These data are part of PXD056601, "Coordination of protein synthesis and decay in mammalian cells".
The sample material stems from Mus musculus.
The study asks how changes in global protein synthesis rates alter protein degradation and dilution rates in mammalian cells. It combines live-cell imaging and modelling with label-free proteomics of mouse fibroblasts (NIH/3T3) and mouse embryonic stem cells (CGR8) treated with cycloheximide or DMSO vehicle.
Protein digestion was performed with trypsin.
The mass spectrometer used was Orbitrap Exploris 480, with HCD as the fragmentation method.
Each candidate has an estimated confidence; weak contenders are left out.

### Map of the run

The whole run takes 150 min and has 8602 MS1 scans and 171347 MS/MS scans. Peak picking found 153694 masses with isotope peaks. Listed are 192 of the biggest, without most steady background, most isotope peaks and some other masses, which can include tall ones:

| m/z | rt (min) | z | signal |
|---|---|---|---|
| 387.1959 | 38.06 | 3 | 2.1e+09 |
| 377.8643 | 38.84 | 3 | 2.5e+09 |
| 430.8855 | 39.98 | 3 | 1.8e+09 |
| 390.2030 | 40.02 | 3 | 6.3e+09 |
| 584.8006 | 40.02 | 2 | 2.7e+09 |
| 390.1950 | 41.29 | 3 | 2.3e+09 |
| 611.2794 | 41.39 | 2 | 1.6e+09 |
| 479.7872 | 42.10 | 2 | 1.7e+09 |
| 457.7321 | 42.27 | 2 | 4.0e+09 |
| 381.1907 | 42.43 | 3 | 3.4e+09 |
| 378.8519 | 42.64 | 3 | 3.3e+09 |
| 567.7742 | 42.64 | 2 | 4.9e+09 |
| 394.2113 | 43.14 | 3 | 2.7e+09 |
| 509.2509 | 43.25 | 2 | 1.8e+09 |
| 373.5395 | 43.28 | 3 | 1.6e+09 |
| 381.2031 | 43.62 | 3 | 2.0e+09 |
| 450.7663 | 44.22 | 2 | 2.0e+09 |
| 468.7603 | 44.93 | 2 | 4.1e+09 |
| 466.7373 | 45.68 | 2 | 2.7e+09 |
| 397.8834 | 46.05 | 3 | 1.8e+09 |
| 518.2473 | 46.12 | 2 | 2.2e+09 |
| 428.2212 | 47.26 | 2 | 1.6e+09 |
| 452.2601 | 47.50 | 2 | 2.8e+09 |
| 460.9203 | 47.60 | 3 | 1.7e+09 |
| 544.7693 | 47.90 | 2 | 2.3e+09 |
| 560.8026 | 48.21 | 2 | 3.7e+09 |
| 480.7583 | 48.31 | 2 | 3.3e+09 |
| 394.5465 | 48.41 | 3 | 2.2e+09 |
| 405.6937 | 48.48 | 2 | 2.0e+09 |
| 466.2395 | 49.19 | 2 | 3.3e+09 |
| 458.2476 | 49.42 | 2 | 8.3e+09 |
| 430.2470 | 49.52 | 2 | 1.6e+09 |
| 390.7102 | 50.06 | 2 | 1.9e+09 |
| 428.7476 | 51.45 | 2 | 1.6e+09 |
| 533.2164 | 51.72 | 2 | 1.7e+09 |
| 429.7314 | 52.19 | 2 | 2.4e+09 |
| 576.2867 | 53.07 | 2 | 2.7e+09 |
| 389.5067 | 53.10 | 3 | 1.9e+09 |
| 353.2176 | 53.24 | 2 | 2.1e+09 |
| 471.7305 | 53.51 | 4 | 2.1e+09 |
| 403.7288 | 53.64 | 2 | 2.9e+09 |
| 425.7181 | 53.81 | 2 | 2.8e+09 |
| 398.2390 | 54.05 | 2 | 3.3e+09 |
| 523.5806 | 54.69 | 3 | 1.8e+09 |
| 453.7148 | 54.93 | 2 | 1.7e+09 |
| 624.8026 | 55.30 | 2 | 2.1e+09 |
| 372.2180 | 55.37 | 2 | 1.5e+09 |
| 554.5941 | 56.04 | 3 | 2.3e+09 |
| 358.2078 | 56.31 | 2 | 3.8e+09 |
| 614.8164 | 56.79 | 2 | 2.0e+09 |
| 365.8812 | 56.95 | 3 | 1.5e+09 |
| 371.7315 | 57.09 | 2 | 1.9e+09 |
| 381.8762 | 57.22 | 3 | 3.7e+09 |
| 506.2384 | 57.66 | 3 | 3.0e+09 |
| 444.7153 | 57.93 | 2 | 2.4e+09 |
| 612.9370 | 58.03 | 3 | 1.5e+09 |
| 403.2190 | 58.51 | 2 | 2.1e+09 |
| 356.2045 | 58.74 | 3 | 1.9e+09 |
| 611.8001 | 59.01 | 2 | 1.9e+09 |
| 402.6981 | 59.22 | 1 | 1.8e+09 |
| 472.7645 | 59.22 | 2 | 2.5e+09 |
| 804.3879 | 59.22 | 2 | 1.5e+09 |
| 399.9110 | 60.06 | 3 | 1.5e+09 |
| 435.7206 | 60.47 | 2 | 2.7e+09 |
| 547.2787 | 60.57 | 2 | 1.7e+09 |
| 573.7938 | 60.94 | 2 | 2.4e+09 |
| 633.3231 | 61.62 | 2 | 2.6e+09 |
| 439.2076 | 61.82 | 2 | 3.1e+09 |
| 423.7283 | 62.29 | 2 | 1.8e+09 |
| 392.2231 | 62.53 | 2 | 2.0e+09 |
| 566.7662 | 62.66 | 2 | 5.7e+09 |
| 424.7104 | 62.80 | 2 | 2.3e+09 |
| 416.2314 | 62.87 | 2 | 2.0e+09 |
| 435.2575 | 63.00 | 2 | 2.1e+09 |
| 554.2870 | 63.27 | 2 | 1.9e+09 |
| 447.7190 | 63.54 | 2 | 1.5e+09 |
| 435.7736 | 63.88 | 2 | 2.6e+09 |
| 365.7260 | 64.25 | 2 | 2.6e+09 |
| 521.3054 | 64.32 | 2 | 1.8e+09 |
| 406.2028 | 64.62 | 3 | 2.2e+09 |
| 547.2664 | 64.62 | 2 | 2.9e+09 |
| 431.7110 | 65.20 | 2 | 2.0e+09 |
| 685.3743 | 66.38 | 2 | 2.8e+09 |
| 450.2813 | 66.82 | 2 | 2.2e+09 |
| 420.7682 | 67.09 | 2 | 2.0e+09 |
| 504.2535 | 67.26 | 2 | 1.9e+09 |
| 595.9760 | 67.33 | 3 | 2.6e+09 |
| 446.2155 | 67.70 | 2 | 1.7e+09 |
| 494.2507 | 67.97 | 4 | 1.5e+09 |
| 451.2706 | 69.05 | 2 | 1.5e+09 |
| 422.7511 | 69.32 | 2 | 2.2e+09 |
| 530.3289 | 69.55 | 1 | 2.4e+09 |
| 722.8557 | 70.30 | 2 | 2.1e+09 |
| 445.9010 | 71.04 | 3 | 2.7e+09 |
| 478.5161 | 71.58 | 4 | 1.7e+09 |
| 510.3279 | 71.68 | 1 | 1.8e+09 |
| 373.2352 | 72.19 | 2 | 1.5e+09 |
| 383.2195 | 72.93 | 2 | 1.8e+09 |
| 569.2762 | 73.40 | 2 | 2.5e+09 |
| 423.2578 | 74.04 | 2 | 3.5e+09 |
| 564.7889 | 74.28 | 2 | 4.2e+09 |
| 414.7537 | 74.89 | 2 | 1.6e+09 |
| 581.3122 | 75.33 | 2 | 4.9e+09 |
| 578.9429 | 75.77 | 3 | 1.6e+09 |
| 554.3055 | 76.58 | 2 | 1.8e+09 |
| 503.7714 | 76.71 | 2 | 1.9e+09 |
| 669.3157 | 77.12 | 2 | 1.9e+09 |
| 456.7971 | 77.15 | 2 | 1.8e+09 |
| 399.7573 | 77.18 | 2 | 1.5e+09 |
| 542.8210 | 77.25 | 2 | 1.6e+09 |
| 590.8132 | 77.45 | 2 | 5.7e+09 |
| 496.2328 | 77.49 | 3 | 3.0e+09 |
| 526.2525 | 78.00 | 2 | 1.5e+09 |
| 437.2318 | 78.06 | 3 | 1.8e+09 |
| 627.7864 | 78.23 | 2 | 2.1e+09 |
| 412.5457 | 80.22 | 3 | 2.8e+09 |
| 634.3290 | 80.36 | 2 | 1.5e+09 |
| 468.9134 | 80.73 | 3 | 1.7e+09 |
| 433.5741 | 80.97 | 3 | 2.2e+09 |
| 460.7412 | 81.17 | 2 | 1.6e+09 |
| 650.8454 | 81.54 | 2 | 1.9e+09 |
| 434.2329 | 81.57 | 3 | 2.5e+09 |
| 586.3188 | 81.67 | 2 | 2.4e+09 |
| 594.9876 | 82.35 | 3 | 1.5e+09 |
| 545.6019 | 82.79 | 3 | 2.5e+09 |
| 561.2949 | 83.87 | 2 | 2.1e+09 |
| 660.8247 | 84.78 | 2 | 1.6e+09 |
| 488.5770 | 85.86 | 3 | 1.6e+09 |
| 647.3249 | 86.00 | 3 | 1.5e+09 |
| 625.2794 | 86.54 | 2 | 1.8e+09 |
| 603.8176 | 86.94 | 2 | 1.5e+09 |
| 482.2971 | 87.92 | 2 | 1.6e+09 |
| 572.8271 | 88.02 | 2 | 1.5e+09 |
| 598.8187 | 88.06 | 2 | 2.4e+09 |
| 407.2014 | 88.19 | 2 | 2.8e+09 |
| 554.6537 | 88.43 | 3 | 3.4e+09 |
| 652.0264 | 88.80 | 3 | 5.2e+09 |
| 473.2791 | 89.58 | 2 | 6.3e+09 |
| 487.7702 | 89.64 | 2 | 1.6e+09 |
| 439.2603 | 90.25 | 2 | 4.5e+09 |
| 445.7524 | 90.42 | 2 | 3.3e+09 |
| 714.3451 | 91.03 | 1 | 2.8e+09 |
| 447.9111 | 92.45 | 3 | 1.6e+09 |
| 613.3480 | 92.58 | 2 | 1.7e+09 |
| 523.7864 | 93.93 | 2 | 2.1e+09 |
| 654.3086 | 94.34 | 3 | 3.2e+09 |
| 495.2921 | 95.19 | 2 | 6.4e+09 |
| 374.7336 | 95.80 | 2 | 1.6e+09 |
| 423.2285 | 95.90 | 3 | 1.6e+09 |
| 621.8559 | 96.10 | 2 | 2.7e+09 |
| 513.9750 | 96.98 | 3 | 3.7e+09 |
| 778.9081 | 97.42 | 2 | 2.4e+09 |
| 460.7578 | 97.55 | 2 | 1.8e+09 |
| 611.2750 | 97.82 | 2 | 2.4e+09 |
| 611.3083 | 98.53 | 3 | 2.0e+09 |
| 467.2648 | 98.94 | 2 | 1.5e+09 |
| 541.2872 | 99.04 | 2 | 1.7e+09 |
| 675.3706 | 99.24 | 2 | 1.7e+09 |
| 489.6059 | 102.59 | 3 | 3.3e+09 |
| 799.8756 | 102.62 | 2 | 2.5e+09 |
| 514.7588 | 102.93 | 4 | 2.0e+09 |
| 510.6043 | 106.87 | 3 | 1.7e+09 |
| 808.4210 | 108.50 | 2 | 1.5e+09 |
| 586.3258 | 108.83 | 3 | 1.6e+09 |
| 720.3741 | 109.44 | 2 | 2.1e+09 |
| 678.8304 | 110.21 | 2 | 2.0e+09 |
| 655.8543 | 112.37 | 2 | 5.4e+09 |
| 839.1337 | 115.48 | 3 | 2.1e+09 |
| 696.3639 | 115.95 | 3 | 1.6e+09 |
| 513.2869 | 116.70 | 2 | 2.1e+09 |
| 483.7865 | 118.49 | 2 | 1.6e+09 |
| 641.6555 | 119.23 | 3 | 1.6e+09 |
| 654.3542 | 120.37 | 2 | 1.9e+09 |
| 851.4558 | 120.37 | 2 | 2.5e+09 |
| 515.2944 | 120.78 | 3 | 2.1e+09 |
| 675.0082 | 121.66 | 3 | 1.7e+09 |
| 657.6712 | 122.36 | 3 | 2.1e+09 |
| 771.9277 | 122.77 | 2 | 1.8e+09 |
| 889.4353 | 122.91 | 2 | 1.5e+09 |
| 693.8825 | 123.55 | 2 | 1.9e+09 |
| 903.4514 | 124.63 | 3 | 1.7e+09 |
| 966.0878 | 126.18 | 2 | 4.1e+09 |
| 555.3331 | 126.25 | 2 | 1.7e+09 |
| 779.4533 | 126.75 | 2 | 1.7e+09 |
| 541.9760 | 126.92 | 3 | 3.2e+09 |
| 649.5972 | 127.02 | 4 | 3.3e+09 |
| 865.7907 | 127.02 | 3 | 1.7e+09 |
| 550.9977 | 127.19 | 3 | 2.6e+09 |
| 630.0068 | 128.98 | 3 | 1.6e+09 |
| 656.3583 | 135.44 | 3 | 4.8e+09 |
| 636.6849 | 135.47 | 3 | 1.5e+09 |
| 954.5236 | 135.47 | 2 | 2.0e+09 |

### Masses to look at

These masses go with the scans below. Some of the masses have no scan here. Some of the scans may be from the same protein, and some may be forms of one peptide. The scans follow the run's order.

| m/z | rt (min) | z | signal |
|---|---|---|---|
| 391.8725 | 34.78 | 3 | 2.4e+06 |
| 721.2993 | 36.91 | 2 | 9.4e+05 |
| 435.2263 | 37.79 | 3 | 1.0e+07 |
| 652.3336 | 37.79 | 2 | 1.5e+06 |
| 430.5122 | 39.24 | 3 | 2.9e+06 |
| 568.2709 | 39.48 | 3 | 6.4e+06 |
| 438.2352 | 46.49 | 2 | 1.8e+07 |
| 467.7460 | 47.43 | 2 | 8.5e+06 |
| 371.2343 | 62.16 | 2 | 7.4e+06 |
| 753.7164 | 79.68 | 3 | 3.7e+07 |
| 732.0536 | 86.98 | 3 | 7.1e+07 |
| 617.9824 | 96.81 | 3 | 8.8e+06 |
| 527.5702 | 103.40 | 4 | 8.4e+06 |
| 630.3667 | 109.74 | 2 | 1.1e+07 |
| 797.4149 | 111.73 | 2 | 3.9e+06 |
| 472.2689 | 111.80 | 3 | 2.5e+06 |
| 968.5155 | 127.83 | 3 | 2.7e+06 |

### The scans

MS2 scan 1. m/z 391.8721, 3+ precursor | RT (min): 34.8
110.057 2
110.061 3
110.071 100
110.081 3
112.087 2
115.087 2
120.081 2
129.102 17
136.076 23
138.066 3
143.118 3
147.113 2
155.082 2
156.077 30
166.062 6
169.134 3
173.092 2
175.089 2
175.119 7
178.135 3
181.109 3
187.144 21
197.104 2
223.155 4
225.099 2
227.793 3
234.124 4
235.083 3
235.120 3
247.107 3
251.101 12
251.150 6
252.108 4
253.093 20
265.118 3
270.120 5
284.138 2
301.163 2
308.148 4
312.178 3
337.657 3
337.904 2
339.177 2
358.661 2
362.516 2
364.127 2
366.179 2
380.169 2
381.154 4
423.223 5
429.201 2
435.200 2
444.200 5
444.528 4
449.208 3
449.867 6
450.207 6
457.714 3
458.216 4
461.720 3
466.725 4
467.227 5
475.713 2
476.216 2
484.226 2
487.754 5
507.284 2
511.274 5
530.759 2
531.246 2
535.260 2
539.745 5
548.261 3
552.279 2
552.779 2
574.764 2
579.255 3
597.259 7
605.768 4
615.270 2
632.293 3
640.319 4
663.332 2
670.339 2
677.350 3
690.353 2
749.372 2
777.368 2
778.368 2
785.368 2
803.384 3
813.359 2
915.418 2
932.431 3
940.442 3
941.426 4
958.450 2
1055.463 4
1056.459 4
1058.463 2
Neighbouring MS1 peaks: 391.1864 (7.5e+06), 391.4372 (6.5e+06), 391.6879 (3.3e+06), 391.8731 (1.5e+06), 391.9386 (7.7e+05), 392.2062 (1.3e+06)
Leading candidate: LKEYEAQHR (0.99)
Labelled peaks:
| m/z | ion |
|---|---|
| 110.071 | imm(H) |
| 136.076 | imm(Y) |
| 175.119 | y1+ |
| 511.274 | y4+ |
| 640.319 | y5+ |
| 312.178 | y2+ |
| 457.714 | y7-H2O++ |
| 932.431 | y7+ |
| 803.384 | y6+ |
| 530.759 | y8++ |
| 112.087 | imm(R-NH3) |
| 663.332 | b5+ |
| 785.368 | y6-H2O+ |

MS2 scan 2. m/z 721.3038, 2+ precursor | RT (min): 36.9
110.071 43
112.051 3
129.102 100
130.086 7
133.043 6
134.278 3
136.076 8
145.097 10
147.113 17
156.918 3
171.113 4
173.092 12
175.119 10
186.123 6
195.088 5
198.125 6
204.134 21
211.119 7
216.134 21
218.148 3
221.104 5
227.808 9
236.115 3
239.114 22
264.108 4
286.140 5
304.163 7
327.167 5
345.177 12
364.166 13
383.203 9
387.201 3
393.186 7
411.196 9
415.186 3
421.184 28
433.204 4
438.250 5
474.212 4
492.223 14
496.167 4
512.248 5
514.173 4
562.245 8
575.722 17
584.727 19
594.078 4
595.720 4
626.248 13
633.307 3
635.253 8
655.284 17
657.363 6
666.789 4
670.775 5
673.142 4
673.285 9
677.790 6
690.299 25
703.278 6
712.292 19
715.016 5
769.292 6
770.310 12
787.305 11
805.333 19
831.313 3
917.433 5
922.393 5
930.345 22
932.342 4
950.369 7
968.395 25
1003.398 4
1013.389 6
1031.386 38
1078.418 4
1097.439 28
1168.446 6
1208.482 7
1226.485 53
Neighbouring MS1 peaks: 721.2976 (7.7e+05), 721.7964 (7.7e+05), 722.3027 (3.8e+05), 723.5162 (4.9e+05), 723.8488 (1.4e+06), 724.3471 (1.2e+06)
Leading candidate: SKEEYDQEEER (0.99)
Labelled peaks:
| m/z | ion |
|---|---|
| 1226.485 | y9+ |
| 1097.439 | y8+ |
| 690.299 | y5+ |
| 968.395 | y7+ |
| 216.134 | b2+ |
| 805.333 | y6+ |
| 345.177 | b3+ |
| 175.119 | y1+ |
| 673.285 | y5-NH3+ |
| 562.245 | y4+ |
| 136.076 | imm(Y) |
| 304.163 | y2+ |
| 1208.482 | y9-H2O+ |
| 677.790 | y10++ |
| 198.125 | b2-H2O+ |
| 327.167 | b3-H2O+ |
| 433.204 | y3+ |

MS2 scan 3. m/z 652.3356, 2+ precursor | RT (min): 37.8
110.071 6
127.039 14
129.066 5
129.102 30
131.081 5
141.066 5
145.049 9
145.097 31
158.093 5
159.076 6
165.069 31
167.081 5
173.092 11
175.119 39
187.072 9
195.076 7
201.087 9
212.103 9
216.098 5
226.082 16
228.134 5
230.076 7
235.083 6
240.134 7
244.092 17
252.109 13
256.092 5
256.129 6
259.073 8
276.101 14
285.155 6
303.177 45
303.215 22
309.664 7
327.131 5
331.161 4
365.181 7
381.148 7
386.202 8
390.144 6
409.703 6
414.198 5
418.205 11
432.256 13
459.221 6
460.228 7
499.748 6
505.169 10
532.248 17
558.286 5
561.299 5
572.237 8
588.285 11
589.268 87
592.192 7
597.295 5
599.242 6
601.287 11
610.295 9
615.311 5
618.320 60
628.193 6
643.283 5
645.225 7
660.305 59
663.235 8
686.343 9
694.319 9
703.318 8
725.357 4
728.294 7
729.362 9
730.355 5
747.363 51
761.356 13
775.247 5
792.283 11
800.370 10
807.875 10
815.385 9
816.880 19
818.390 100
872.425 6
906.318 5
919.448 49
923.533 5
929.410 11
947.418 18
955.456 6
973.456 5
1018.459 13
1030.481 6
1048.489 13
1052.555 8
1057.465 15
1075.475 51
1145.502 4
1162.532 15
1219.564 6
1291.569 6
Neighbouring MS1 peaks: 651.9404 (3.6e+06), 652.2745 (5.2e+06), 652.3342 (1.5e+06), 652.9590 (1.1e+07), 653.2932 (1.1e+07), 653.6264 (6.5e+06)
Leading candidate: NHEVVASEYKK (0.40); or other (0.60)
Labelled peaks:
| m/z | ion |
|---|---|
| 129.102 | y1-H2O+ |
| 252.109 | b2+ |
| 1052.555 | y9+ |
| 381.148 | b3+ |
| 235.083 | b2-NH3+ |
| 110.071 | imm(H) |
| 923.533 | y8+ |
Likely also present: M[+15.9949]QNDSAENETAEGEEKR, charge 3, m/z 651.94; its peaks: y1+ 175.119, b2+ 276.101, y2+ 303.215, b3+ 390.144, y3+ 432.256, b4+ 505.169, y4+ 561.299, y5+ 618.320, y6+ 747.363, b7+ 792.283, y8+ 919.448, y9+ 1048.489, y10+ 1162.532, y11+ 1291.569

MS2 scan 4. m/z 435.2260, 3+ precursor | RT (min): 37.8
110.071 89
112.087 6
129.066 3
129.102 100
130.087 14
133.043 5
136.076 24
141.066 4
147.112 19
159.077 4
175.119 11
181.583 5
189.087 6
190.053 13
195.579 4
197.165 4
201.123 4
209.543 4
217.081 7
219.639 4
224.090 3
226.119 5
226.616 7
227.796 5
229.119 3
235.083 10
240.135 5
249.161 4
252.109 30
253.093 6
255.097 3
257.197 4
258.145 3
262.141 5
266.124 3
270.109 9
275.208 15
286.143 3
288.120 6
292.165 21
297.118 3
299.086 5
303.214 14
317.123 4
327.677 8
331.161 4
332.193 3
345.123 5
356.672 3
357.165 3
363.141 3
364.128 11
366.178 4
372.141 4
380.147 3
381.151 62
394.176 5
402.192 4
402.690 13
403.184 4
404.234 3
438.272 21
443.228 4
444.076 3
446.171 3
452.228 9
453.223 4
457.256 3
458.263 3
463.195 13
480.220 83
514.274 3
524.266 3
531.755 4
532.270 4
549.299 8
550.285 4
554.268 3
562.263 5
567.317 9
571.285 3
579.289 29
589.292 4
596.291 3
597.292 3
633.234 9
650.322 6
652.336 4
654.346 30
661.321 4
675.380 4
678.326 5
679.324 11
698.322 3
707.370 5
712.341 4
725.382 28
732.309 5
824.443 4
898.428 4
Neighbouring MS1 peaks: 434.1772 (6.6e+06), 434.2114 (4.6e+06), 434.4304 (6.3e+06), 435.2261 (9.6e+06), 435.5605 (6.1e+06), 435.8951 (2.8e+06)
Leading candidate: NHEVVASEYKK (0.99)
Labelled peaks:
| m/z | ion |
|---|---|
| 129.102 | y1-H2O+ |
| 110.071 | imm(H) |
| 480.220 | b4+ |
| 381.151 | b3+ |
| 252.109 | b2+ |
| 654.346 | y5+ |
| 579.289 | b5+ |
| 725.382 | y6+ |
| 136.076 | imm(Y) |
| 438.272 | y3+ |
| 292.165 | int. YK |
| 147.112 | y1+ |
| 275.208 | y2+ |
| 130.087 | y1-NH3+ |
| 463.195 | b4-NH3+ |
| 364.128 | b3-NH3+ |
| 235.083 | b2-NH3+ |
| 452.228 | a4+ |
| 270.109 | int. ASE-H2O |
| 567.317 | y4+ |
| 327.677 | y5++ |
| 549.299 | y4-H2O+ |
| 217.081 | int. SE |
| 650.322 | b6+ |
| 288.120 | int. ASE |
| 189.087 | int. SE-CO |
| 562.263 | b5-NH3+ |
| 240.135 | int. VAS-H2O |
| 707.370 | y6-H2O+ |
| 219.639 | y3++ |
| 201.123 | int. EV-CO |
| 550.285 | y4-NH3+ |
| 159.077 | int. AS |
| 824.443 | y7+ |
| 366.178 | int. HEV |
| 652.336 | precursor++ |
| 257.197 | y2-H2O+ |
| 141.066 | int. AS-H2O |
| 258.145 | int. VAS |
| 229.119 | int. EV |
| 363.141 | b3-H2O+ |
| 380.147 | int. SEY |

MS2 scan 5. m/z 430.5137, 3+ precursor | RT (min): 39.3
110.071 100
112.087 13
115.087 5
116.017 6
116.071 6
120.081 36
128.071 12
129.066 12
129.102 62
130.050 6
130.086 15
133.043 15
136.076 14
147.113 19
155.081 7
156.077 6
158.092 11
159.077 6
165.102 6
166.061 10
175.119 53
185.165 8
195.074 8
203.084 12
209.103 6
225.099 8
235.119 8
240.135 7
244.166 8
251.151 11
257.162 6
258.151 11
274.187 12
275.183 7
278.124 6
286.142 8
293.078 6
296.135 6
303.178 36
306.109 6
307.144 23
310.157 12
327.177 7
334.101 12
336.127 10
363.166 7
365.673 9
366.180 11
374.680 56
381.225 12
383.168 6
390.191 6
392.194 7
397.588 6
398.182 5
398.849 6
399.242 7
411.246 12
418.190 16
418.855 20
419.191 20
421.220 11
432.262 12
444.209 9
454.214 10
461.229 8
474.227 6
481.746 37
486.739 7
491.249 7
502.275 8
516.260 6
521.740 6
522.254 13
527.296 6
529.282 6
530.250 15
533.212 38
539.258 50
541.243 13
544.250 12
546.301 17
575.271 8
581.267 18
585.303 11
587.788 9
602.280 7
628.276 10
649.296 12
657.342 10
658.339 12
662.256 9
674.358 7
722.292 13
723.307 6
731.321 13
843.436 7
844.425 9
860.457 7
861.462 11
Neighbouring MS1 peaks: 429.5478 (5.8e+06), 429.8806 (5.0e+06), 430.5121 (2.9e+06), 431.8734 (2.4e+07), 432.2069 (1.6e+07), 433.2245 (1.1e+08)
Leading candidate: unidentified

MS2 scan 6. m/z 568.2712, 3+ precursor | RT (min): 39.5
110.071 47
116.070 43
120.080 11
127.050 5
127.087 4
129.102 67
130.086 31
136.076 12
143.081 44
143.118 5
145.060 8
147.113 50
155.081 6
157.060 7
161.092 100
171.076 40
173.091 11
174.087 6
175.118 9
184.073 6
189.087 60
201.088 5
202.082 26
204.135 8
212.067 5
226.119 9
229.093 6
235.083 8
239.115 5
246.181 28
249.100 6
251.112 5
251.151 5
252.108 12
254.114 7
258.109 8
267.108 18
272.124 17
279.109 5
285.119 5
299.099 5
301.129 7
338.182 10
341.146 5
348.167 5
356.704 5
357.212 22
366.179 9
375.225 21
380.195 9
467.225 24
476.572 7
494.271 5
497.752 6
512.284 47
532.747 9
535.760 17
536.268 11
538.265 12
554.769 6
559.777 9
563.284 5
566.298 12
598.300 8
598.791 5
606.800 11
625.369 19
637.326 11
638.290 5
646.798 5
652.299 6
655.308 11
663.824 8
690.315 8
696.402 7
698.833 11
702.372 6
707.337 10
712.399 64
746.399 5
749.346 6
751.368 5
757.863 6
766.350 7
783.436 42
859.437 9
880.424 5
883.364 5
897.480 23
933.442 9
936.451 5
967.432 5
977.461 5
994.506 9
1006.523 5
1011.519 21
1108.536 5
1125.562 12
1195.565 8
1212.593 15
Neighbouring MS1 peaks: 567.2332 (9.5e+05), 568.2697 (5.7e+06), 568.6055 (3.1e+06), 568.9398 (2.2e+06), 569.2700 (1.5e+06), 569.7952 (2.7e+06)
Leading candidate: TSTSNSNNNASLHEVK (0.99)
Labelled peaks:
| m/z | ion |
|---|---|
| 161.092 | a2+ |
| 129.102 | y1-H2O+ |
| 712.399 | y6+ |
| 189.087 | b2+ |
| 147.113 | y1+ |
| 110.071 | imm(H) |
| 512.284 | y4+ |
| 783.436 | y7+ |
| 171.076 | b2-H2O+ |
| 130.086 | y1-NH3+ |
| 246.181 | y2+ |
| 202.082 | int. SN |
| 467.225 | int. SLHE |
| 897.480 | y8+ |
| 357.212 | y3-H2O+ |
| 375.225 | y3+ |
| 1011.519 | y9+ |
| 625.369 | y5+ |
| 267.108 | int. HE |
| 272.124 | b3-H2O+ |
| 1212.593 | y11+ |
| 1125.562 | y10+ |
| 606.800 | y11++ |
| 698.833 | y13-NH3++ |
| 655.308 | y12-NH3++ |
| 707.337 | y13++ |
| 338.182 | int. SLH |
| 994.506 | y9-NH3+ |
| 366.179 | int. HEV |
| 380.195 | int. LHE |
| 1195.565 | y11-NH3+ |
| 663.824 | y12++ |
| 174.087 | int. SN-CO |
| 229.093 | int. NN |
| 249.100 | int. HE-H2O |
| 554.769 | y10-NH3++ |
| 497.752 | y9-NH3++ |
| 757.863 | y14++ |
| 749.346 | y14-NH3++ |
| 184.073 | int. SN-H2O |
| 1108.536 | y10-NH3+ |
| 251.151 | int. LH |
| 239.115 | int. HE-CO |
| 348.167 | int. HEV-H2O |
| 563.284 | y10++ |
| 356.704 | y6++ |
| 494.271 | y4-H2O+ |

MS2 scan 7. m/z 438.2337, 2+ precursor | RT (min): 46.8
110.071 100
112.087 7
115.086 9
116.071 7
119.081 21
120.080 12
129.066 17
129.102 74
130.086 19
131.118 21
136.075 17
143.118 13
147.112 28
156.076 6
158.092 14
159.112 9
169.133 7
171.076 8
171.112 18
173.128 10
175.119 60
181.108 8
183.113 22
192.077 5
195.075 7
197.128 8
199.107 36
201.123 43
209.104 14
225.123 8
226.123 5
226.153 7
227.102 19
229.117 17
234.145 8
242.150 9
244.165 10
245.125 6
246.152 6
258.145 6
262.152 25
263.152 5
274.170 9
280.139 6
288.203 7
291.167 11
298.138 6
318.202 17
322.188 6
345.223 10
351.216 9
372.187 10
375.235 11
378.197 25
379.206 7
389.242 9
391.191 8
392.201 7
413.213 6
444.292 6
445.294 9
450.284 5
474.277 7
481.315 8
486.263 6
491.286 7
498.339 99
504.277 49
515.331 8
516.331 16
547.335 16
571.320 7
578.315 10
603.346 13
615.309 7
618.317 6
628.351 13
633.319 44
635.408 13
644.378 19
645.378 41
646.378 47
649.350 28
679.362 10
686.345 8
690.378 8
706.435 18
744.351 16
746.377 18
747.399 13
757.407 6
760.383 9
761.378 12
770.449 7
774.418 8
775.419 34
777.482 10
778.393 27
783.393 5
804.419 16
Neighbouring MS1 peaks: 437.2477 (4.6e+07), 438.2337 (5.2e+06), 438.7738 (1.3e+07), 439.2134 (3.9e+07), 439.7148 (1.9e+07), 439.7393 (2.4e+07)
Leading candidate: AGGSVESLR (0.90)
Labelled peaks:
| m/z | ion |
|---|---|
| 175.119 | y1+ |
| 504.277 | y4+ |
| 129.066 | b2+ |
| 804.419 | y8+ |
| 158.092 | a3+ |
| 603.346 | y5+ |
| 747.399 | y7+ |
| 375.235 | y3+ |
| 372.187 | b5+ |
| 690.378 | y6+ |
| 112.087 | imm(R-NH3) |
| 288.203 | y2+ |
| 486.263 | y4-H2O+ |
Likely also present: VAAHPILR, charge 2, m/z 438.77; its peaks: b2+ 171.112, b3+ 242.150, b4+ 379.206, y4+ 498.339, y6+ 706.435

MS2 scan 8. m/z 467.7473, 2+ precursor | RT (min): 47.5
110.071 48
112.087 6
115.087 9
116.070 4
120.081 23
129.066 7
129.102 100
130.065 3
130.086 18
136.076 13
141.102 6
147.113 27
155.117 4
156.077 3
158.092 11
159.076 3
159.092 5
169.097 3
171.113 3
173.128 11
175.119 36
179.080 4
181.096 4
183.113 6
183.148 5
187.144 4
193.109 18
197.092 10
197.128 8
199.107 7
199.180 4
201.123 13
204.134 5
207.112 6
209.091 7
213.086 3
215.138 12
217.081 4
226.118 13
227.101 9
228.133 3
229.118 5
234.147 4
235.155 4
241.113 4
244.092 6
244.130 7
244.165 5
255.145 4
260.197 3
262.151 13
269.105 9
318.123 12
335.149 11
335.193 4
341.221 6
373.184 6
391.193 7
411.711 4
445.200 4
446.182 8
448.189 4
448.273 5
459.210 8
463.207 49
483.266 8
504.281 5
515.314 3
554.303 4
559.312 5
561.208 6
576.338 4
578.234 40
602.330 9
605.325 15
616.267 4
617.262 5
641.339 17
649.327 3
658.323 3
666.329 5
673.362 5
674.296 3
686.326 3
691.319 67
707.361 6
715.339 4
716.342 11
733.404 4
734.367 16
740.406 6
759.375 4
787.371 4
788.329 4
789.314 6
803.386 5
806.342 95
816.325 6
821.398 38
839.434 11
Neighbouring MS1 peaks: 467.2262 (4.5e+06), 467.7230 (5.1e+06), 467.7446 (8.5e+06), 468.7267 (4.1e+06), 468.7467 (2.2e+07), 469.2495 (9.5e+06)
Leading candidate: ISETIESR (0.99)
Labelled peaks:
| m/z | ion |
|---|---|
| 821.398 | y7+ |
| 175.119 | y1+ |
| 734.367 | y6+ |
| 605.325 | y5+ |
| 262.151 | y2+ |
| 201.123 | b2+ |
| 158.092 | y1-NH3+ |
| 173.128 | a2+ |
| 391.193 | y3+ |
| 244.130 | y4-NH3++ |
| 183.113 | b2-H2O+ |
| 112.087 | imm(R-NH3) |
| 373.184 | y3-H2O+ |
| 504.281 | y4+ |
| 803.386 | y7-H2O+ |

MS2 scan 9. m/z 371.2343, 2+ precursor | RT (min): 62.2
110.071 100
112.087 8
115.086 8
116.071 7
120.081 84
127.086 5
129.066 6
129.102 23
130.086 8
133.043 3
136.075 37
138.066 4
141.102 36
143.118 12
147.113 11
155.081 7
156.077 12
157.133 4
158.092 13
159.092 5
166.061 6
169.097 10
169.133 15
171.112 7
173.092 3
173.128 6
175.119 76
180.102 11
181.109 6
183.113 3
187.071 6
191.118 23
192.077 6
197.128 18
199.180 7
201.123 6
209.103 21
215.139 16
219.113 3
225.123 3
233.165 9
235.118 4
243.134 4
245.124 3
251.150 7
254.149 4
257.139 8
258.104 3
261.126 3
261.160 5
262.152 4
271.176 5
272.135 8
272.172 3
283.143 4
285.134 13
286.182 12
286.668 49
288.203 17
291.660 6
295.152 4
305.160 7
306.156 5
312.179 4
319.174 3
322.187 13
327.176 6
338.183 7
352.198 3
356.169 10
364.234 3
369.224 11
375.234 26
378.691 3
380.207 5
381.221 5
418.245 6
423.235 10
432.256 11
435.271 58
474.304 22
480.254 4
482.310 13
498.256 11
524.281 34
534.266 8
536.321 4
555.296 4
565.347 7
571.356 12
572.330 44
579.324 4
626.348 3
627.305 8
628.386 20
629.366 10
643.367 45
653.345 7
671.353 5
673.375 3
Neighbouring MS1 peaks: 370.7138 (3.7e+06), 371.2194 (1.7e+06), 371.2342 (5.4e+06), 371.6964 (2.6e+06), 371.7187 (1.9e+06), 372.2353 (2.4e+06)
Leading candidate: LGPVLSR (0.99)
Labelled peaks:
| m/z | ion |
|---|---|
| 175.119 | y1+ |
| 375.234 | y3+ |
| 474.304 | y4+ |
| 158.092 | y1-NH3+ |
| 143.118 | a2+ |
| 571.356 | y5+ |
| 286.182 | y5++ |
| 112.087 | imm(R-NH3) |
| 171.112 | b2+ |
| 262.152 | y2+ |
| 245.124 | y2-NH3+ |

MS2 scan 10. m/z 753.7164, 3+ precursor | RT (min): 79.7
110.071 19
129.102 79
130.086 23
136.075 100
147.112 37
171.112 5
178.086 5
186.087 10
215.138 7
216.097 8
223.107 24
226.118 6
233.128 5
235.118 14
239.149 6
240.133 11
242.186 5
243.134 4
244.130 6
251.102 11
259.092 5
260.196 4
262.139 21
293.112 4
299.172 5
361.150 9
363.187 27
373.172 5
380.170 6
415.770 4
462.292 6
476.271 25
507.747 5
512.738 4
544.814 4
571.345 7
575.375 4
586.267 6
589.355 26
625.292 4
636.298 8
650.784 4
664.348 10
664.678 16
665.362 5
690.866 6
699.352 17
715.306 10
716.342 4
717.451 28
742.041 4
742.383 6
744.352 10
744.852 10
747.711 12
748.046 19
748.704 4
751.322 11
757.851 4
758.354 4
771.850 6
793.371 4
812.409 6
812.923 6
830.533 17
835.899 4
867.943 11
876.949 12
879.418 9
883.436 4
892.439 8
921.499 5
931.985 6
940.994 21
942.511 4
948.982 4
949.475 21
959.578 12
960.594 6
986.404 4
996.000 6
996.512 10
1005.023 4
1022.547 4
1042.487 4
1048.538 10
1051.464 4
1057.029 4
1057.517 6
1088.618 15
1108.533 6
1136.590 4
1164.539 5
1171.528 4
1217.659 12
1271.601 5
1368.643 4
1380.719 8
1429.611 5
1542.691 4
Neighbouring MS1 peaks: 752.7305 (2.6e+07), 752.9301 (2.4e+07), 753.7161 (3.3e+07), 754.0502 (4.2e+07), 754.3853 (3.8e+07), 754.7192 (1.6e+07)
Leading candidate: LLHDEQSTDDS[-18.0106]RYKLLESK (0.10); or LLHDEQST[-18.0106]DDSRYKLLESK (0.05); or LLHDEQSTD[-18.0106]DSRYKLLESK (0.05); or LLHDEQSTDD[-18.0106]SRYKLLESK (0.05); or other (0.75)
Labelled peaks under the best match:
| m/z | ion |
|---|---|
| 136.075 | imm(Y) |
| 129.102 | y1-H2O+ |
| 147.112 | y1+ |
| 717.451 | y6+ |
| 363.187 | y3+ |
| 589.355 | y5+ |
| 476.271 | y4+ |
| 130.086 | y1-NH3+ |
| 748.046 | precursor-NH3+++ |
| 110.071 | imm(H) |
| 1088.618 | y9-NH3+ |
| 747.711 | precursor-H2O+++ |
| 240.133 | b4++ |
| 892.439 | b15++ |
| 571.345 | y5-H2O+ |
| 771.850 | b13++ |
| 544.814 | y9-NH3++ |
| 1542.691 | b13+ |
| 835.899 | b14++ |
| 948.982 | b16++ |
| 1057.029 | b18++ |
| 883.436 | b15-H2O++ |

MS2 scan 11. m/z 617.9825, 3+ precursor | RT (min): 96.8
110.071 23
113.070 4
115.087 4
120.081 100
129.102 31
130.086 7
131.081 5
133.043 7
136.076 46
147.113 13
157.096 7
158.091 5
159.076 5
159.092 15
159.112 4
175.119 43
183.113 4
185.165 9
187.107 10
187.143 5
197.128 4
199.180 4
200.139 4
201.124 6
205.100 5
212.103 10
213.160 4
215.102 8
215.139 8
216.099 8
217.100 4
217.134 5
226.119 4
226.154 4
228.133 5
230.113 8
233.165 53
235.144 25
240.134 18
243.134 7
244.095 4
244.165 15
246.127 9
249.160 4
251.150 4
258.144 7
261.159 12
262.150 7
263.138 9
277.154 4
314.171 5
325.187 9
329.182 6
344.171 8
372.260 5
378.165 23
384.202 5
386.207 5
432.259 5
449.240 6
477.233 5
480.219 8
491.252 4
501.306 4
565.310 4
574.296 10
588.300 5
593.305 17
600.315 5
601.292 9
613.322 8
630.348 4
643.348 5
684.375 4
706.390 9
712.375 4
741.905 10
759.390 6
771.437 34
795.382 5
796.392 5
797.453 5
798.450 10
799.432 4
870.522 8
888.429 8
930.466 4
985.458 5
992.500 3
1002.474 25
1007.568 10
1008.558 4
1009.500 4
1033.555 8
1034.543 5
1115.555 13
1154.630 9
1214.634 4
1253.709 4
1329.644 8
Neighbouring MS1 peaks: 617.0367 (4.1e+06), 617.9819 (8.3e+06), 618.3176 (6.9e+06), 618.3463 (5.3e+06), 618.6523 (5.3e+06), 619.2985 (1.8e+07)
Leading candidate: FIYVDVLNEEEEKPK (0.99)
Labelled peaks:
| m/z | ion |
|---|---|
| 120.081 | imm(F) |
| 233.165 | a2+ |
| 136.076 | imm(Y) |
| 129.102 | y1-H2O+ |
| 1002.474 | y8+ |
| 378.165 | int. YVD |
| 244.165 | y2+ |
| 1115.555 | y9+ |
| 147.113 | y1+ |
| 261.159 | b2+ |
| 1329.644 | y11+ |
| 613.322 | y5-NH3+ |
| 888.429 | y7+ |
| 130.086 | y1-NH3+ |
| 759.390 | y6+ |
| 372.260 | y3+ |
| 477.233 | int. YVDV |
| 314.171 | int. VDV |
| 796.392 | y13++ |
| 630.348 | y5+ |
| 226.154 | y2-H2O+ |
| 491.252 | int. IYVD |
| 501.306 | y4+ |
| 1214.634 | y10+ |

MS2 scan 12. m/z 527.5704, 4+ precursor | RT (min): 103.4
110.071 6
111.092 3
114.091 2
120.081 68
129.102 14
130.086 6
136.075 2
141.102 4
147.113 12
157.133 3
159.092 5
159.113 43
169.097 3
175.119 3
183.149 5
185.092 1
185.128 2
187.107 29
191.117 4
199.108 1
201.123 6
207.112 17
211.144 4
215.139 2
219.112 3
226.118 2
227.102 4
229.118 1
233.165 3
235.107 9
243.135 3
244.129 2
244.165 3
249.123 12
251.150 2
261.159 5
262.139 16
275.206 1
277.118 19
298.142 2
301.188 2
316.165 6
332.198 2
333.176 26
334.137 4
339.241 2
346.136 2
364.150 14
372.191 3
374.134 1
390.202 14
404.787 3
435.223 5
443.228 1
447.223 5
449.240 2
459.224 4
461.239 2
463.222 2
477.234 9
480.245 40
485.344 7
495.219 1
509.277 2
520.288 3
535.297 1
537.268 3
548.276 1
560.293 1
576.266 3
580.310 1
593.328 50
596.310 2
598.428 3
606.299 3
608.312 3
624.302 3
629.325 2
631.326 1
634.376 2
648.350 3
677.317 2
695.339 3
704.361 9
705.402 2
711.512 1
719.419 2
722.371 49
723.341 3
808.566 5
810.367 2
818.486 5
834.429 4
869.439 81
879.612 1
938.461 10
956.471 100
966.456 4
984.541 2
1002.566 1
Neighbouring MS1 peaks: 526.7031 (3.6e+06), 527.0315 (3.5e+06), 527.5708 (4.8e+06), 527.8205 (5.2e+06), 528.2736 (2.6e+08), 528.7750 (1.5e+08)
Leading candidate: LANGLHLVPSPEAPILPLKK (0.90)
Labelled peaks:
| m/z | ion |
|---|---|
| 129.102 | y1-H2O+ |
| 147.113 | y1+ |
| 485.344 | y4+ |
| 110.071 | imm(H) |
| 130.086 | y1-NH3+ |
| 808.566 | y7+ |
| 818.486 | b8+ |
| 598.428 | y5+ |
| 157.133 | a2+ |
| 404.787 | y7++ |
| 719.419 | b7+ |
| 185.128 | b2+ |
| 1002.566 | b10+ |
| 275.206 | y2+ |
| 711.512 | y6+ |
Likely also present: VSFELFADK, charge 2, m/z 528.27; its peaks: b2+ 187.107, y2+ 262.139, y3+ 333.176, y4+ 480.245, y5+ 593.328, y6+ 722.371, y7+ 869.439, y8+ 956.471

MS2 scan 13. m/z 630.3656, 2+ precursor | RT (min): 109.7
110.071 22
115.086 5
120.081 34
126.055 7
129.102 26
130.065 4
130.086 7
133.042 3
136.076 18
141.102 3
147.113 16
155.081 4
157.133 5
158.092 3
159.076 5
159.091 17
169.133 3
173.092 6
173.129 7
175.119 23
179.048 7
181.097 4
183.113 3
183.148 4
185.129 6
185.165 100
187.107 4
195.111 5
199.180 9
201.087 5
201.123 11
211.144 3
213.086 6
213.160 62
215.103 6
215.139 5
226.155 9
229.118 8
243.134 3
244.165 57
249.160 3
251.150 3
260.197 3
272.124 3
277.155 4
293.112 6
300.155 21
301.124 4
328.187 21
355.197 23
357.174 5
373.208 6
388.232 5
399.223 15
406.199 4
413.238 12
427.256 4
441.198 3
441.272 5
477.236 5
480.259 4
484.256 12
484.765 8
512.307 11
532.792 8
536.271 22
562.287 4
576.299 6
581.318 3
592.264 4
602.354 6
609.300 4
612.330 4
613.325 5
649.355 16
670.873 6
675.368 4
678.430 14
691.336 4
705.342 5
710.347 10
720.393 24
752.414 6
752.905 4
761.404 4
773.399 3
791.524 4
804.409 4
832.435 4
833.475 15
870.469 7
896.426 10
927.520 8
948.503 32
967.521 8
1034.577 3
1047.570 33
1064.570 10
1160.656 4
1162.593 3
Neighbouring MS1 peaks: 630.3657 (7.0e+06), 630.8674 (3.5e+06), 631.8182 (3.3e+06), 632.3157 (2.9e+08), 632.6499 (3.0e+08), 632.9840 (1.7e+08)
Leading candidate: VLVDLAIYEPK (0.99)
Labelled peaks:
| m/z | ion |
|---|---|
| 185.165 | a2+ |
| 213.160 | b2+ |
| 244.165 | y2+ |
| 1047.570 | y9+ |
| 948.503 | y8+ |
| 129.102 | y1-H2O+ |
| 720.393 | y6+ |
| 355.197 | y3-H2O+ |
| 536.271 | y4+ |
| 328.187 | int. LVD |
| 300.155 | int. DLA |
| 136.076 | imm(Y) |
| 649.355 | y5+ |
| 147.113 | y1+ |
| 399.223 | int. VDLA |
| 833.475 | y7+ |
| 413.238 | int. DLAI |
| 201.123 | int. DL-CO |
| 226.155 | y2-H2O+ |
| 229.118 | int. DL |
| 130.086 | y1-NH3+ |
| 215.103 | int. VD |
| 373.208 | y3+ |
| 185.129 | int. LA |
| 293.112 | int. YE |
| 477.236 | int. AIYE |
| 157.133 | int. LA-CO |
| 441.272 | int. LVDL |
| 1160.656 | y10+ |
| 427.256 | b4+ |
| 187.107 | int. VD-CO |
| 406.199 | int. IYE |
| 277.155 | int. IY |
| 249.160 | int. IY-CO |

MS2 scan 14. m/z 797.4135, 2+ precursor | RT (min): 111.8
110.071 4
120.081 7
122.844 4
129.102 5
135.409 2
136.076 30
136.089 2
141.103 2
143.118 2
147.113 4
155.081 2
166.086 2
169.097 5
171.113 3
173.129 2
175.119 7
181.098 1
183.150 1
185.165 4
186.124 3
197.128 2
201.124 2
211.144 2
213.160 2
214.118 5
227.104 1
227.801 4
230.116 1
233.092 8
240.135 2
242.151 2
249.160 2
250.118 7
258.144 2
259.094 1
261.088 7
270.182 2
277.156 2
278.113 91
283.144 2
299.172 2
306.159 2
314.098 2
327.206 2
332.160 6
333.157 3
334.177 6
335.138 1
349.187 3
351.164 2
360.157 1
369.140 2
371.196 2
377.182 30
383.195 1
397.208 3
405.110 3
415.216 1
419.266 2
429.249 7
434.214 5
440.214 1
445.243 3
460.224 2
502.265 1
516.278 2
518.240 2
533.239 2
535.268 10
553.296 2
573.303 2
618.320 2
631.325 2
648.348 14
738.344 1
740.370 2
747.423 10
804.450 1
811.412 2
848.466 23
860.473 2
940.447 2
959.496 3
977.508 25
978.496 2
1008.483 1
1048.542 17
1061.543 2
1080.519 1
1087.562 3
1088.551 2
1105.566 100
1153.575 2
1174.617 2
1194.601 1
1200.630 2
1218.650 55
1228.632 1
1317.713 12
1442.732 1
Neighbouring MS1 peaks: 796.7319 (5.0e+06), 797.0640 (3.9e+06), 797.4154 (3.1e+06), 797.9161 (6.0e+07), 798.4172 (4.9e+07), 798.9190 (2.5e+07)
Leading candidate: unknown
A peptide near this m/z would explain some peaks: YNVLGAETVLTQMR, charge 2, m/z 797.92; its peaks: y1+ 175.119, b2+ 278.113, y2+ 306.159, b3+ 377.182, y3+ 434.214, y4+ 535.268, b6+ 618.320, y5+ 648.348, y6+ 747.423, y7+ 848.466, y8+ 977.508, y9+ 1048.542, y10+ 1105.566, y11+ 1218.650, y12+ 1317.713

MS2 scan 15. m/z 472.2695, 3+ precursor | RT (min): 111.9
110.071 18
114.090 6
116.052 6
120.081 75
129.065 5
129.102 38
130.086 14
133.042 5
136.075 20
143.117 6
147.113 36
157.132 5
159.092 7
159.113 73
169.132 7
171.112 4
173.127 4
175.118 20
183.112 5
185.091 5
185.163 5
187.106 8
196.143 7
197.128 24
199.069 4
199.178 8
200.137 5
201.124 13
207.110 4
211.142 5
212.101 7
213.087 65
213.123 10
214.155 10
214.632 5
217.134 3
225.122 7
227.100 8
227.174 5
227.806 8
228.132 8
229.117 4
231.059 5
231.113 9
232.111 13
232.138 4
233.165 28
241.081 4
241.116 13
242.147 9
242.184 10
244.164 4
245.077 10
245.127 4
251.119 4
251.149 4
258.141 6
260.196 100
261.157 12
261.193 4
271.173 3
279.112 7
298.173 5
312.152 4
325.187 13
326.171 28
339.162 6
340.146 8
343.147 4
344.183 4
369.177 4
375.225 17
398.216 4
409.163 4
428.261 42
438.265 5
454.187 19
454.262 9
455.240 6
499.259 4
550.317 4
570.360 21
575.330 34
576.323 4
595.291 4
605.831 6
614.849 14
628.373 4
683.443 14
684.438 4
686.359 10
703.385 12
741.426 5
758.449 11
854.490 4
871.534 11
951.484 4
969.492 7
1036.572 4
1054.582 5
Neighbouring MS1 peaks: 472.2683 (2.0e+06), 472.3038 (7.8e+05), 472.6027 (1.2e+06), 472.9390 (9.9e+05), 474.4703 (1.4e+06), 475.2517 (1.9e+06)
Leading candidate: SVEDLLDRINLK (0.99)
Labelled peaks:
| m/z | ion |
|---|---|
| 260.196 | y2+ |
| 159.113 | a2+ |
| 129.102 | y1-H2O+ |
| 147.113 | y1+ |
| 130.086 | y1-NH3+ |
| 614.849 | y10++ |
| 871.534 | y7+ |
| 758.449 | y6+ |
| 242.184 | y2-H2O+ |
| 187.106 | b2+ |
| 741.426 | y6-NH3+ |
| 244.164 | y4++ |
| 499.259 | int. DRIN |

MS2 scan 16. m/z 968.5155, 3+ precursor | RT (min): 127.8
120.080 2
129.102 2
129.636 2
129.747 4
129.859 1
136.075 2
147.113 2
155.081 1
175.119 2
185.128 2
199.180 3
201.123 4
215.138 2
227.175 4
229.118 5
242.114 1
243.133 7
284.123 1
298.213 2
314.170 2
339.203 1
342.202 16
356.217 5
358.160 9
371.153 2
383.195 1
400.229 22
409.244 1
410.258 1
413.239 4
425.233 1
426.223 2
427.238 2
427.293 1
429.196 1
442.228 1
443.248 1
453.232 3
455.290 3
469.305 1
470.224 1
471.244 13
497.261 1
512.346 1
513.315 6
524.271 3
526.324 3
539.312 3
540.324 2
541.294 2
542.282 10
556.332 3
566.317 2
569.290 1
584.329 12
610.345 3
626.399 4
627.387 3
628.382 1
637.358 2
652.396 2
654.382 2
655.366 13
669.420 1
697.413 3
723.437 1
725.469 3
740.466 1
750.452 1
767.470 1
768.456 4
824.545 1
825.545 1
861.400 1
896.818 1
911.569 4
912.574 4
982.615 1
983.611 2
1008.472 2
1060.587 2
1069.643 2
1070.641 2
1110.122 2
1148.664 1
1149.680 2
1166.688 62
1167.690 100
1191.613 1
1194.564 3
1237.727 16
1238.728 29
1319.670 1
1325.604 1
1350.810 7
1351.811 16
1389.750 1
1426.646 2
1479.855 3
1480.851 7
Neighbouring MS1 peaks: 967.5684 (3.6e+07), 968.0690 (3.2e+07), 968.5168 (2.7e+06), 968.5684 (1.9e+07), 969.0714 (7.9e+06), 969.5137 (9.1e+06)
Leading candidate: AGSPGSEVVTLQQFLEESNKLTSIQLK (0.60); or other (0.40)
Labelled peaks:
| m/z | ion |
|---|---|
| 912.574 | y8-H2O+ |
| 1110.122 | y19++ |
| 1060.587 | y18++ |
| 129.102 | y1-H2O+ |
| 147.113 | y1+ |
| 120.080 | imm(F) |
| 1389.750 | y12+ |
| 896.818 | y24+++ |

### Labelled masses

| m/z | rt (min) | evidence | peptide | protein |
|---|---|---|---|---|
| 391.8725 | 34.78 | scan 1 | LKEYEAQHR | Sash1 |
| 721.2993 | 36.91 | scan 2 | SKEEYDQEEER | Cfap36 |
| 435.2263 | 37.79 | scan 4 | NHEVVASEYKK | Ccdc88a |
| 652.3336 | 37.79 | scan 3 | NHEVVASEYKK (only a guess) | Ccdc88a, if the peptide is right |
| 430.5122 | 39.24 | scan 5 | unknown | - |
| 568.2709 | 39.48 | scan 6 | TSTSNSNNNASLHEVK | Ccdc88a |
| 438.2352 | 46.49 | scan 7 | AGGSVESLR | Sash1 |
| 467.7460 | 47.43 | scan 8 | ISETIESR | Ccdc88a |
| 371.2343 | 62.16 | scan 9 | LGPVLSR | Sash1 |
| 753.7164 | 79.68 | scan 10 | LLHDEQSTDDS[-18.0106]RYKLLESK (only a guess) | Ccdc88a, if the peptide is right |
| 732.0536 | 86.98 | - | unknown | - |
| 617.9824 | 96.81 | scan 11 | FIYVDVLNEEEEKPK | Sash1 |
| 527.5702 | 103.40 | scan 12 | LANGLHLVPSPEAPILPLKK | Sash1 |
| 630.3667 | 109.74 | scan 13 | VLVDLAIYEPK | Mrpl20 |
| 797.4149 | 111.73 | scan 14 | unknown | - |
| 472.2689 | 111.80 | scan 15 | SVEDLLDRINLK | Sash1 |
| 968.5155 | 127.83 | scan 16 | AGSPGSEVVTLQQFLEESNKLTSIQLK (uncertain) | Ccdc88a, if the peptide is right |

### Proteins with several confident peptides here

- Scans 1, 7, 9, 11, 12 and 15: 6 peptides of SAM and SH3 domain-containing protein 1 (Sash1, P59808). These scans cover residues 203-211, 497-505, 600-614, 630-641, 987-1006 and 1060-1066 of its 1230 residues.
- Scans 4, 6 and 8: 3 peptides of Girdin (Ccdc88a, Q5SNZ0). These scans cover residues 1232-1242, 1594-1609 and 1661-1668 of its 1873 residues. Scans 3, 10 and 16 may belong here too.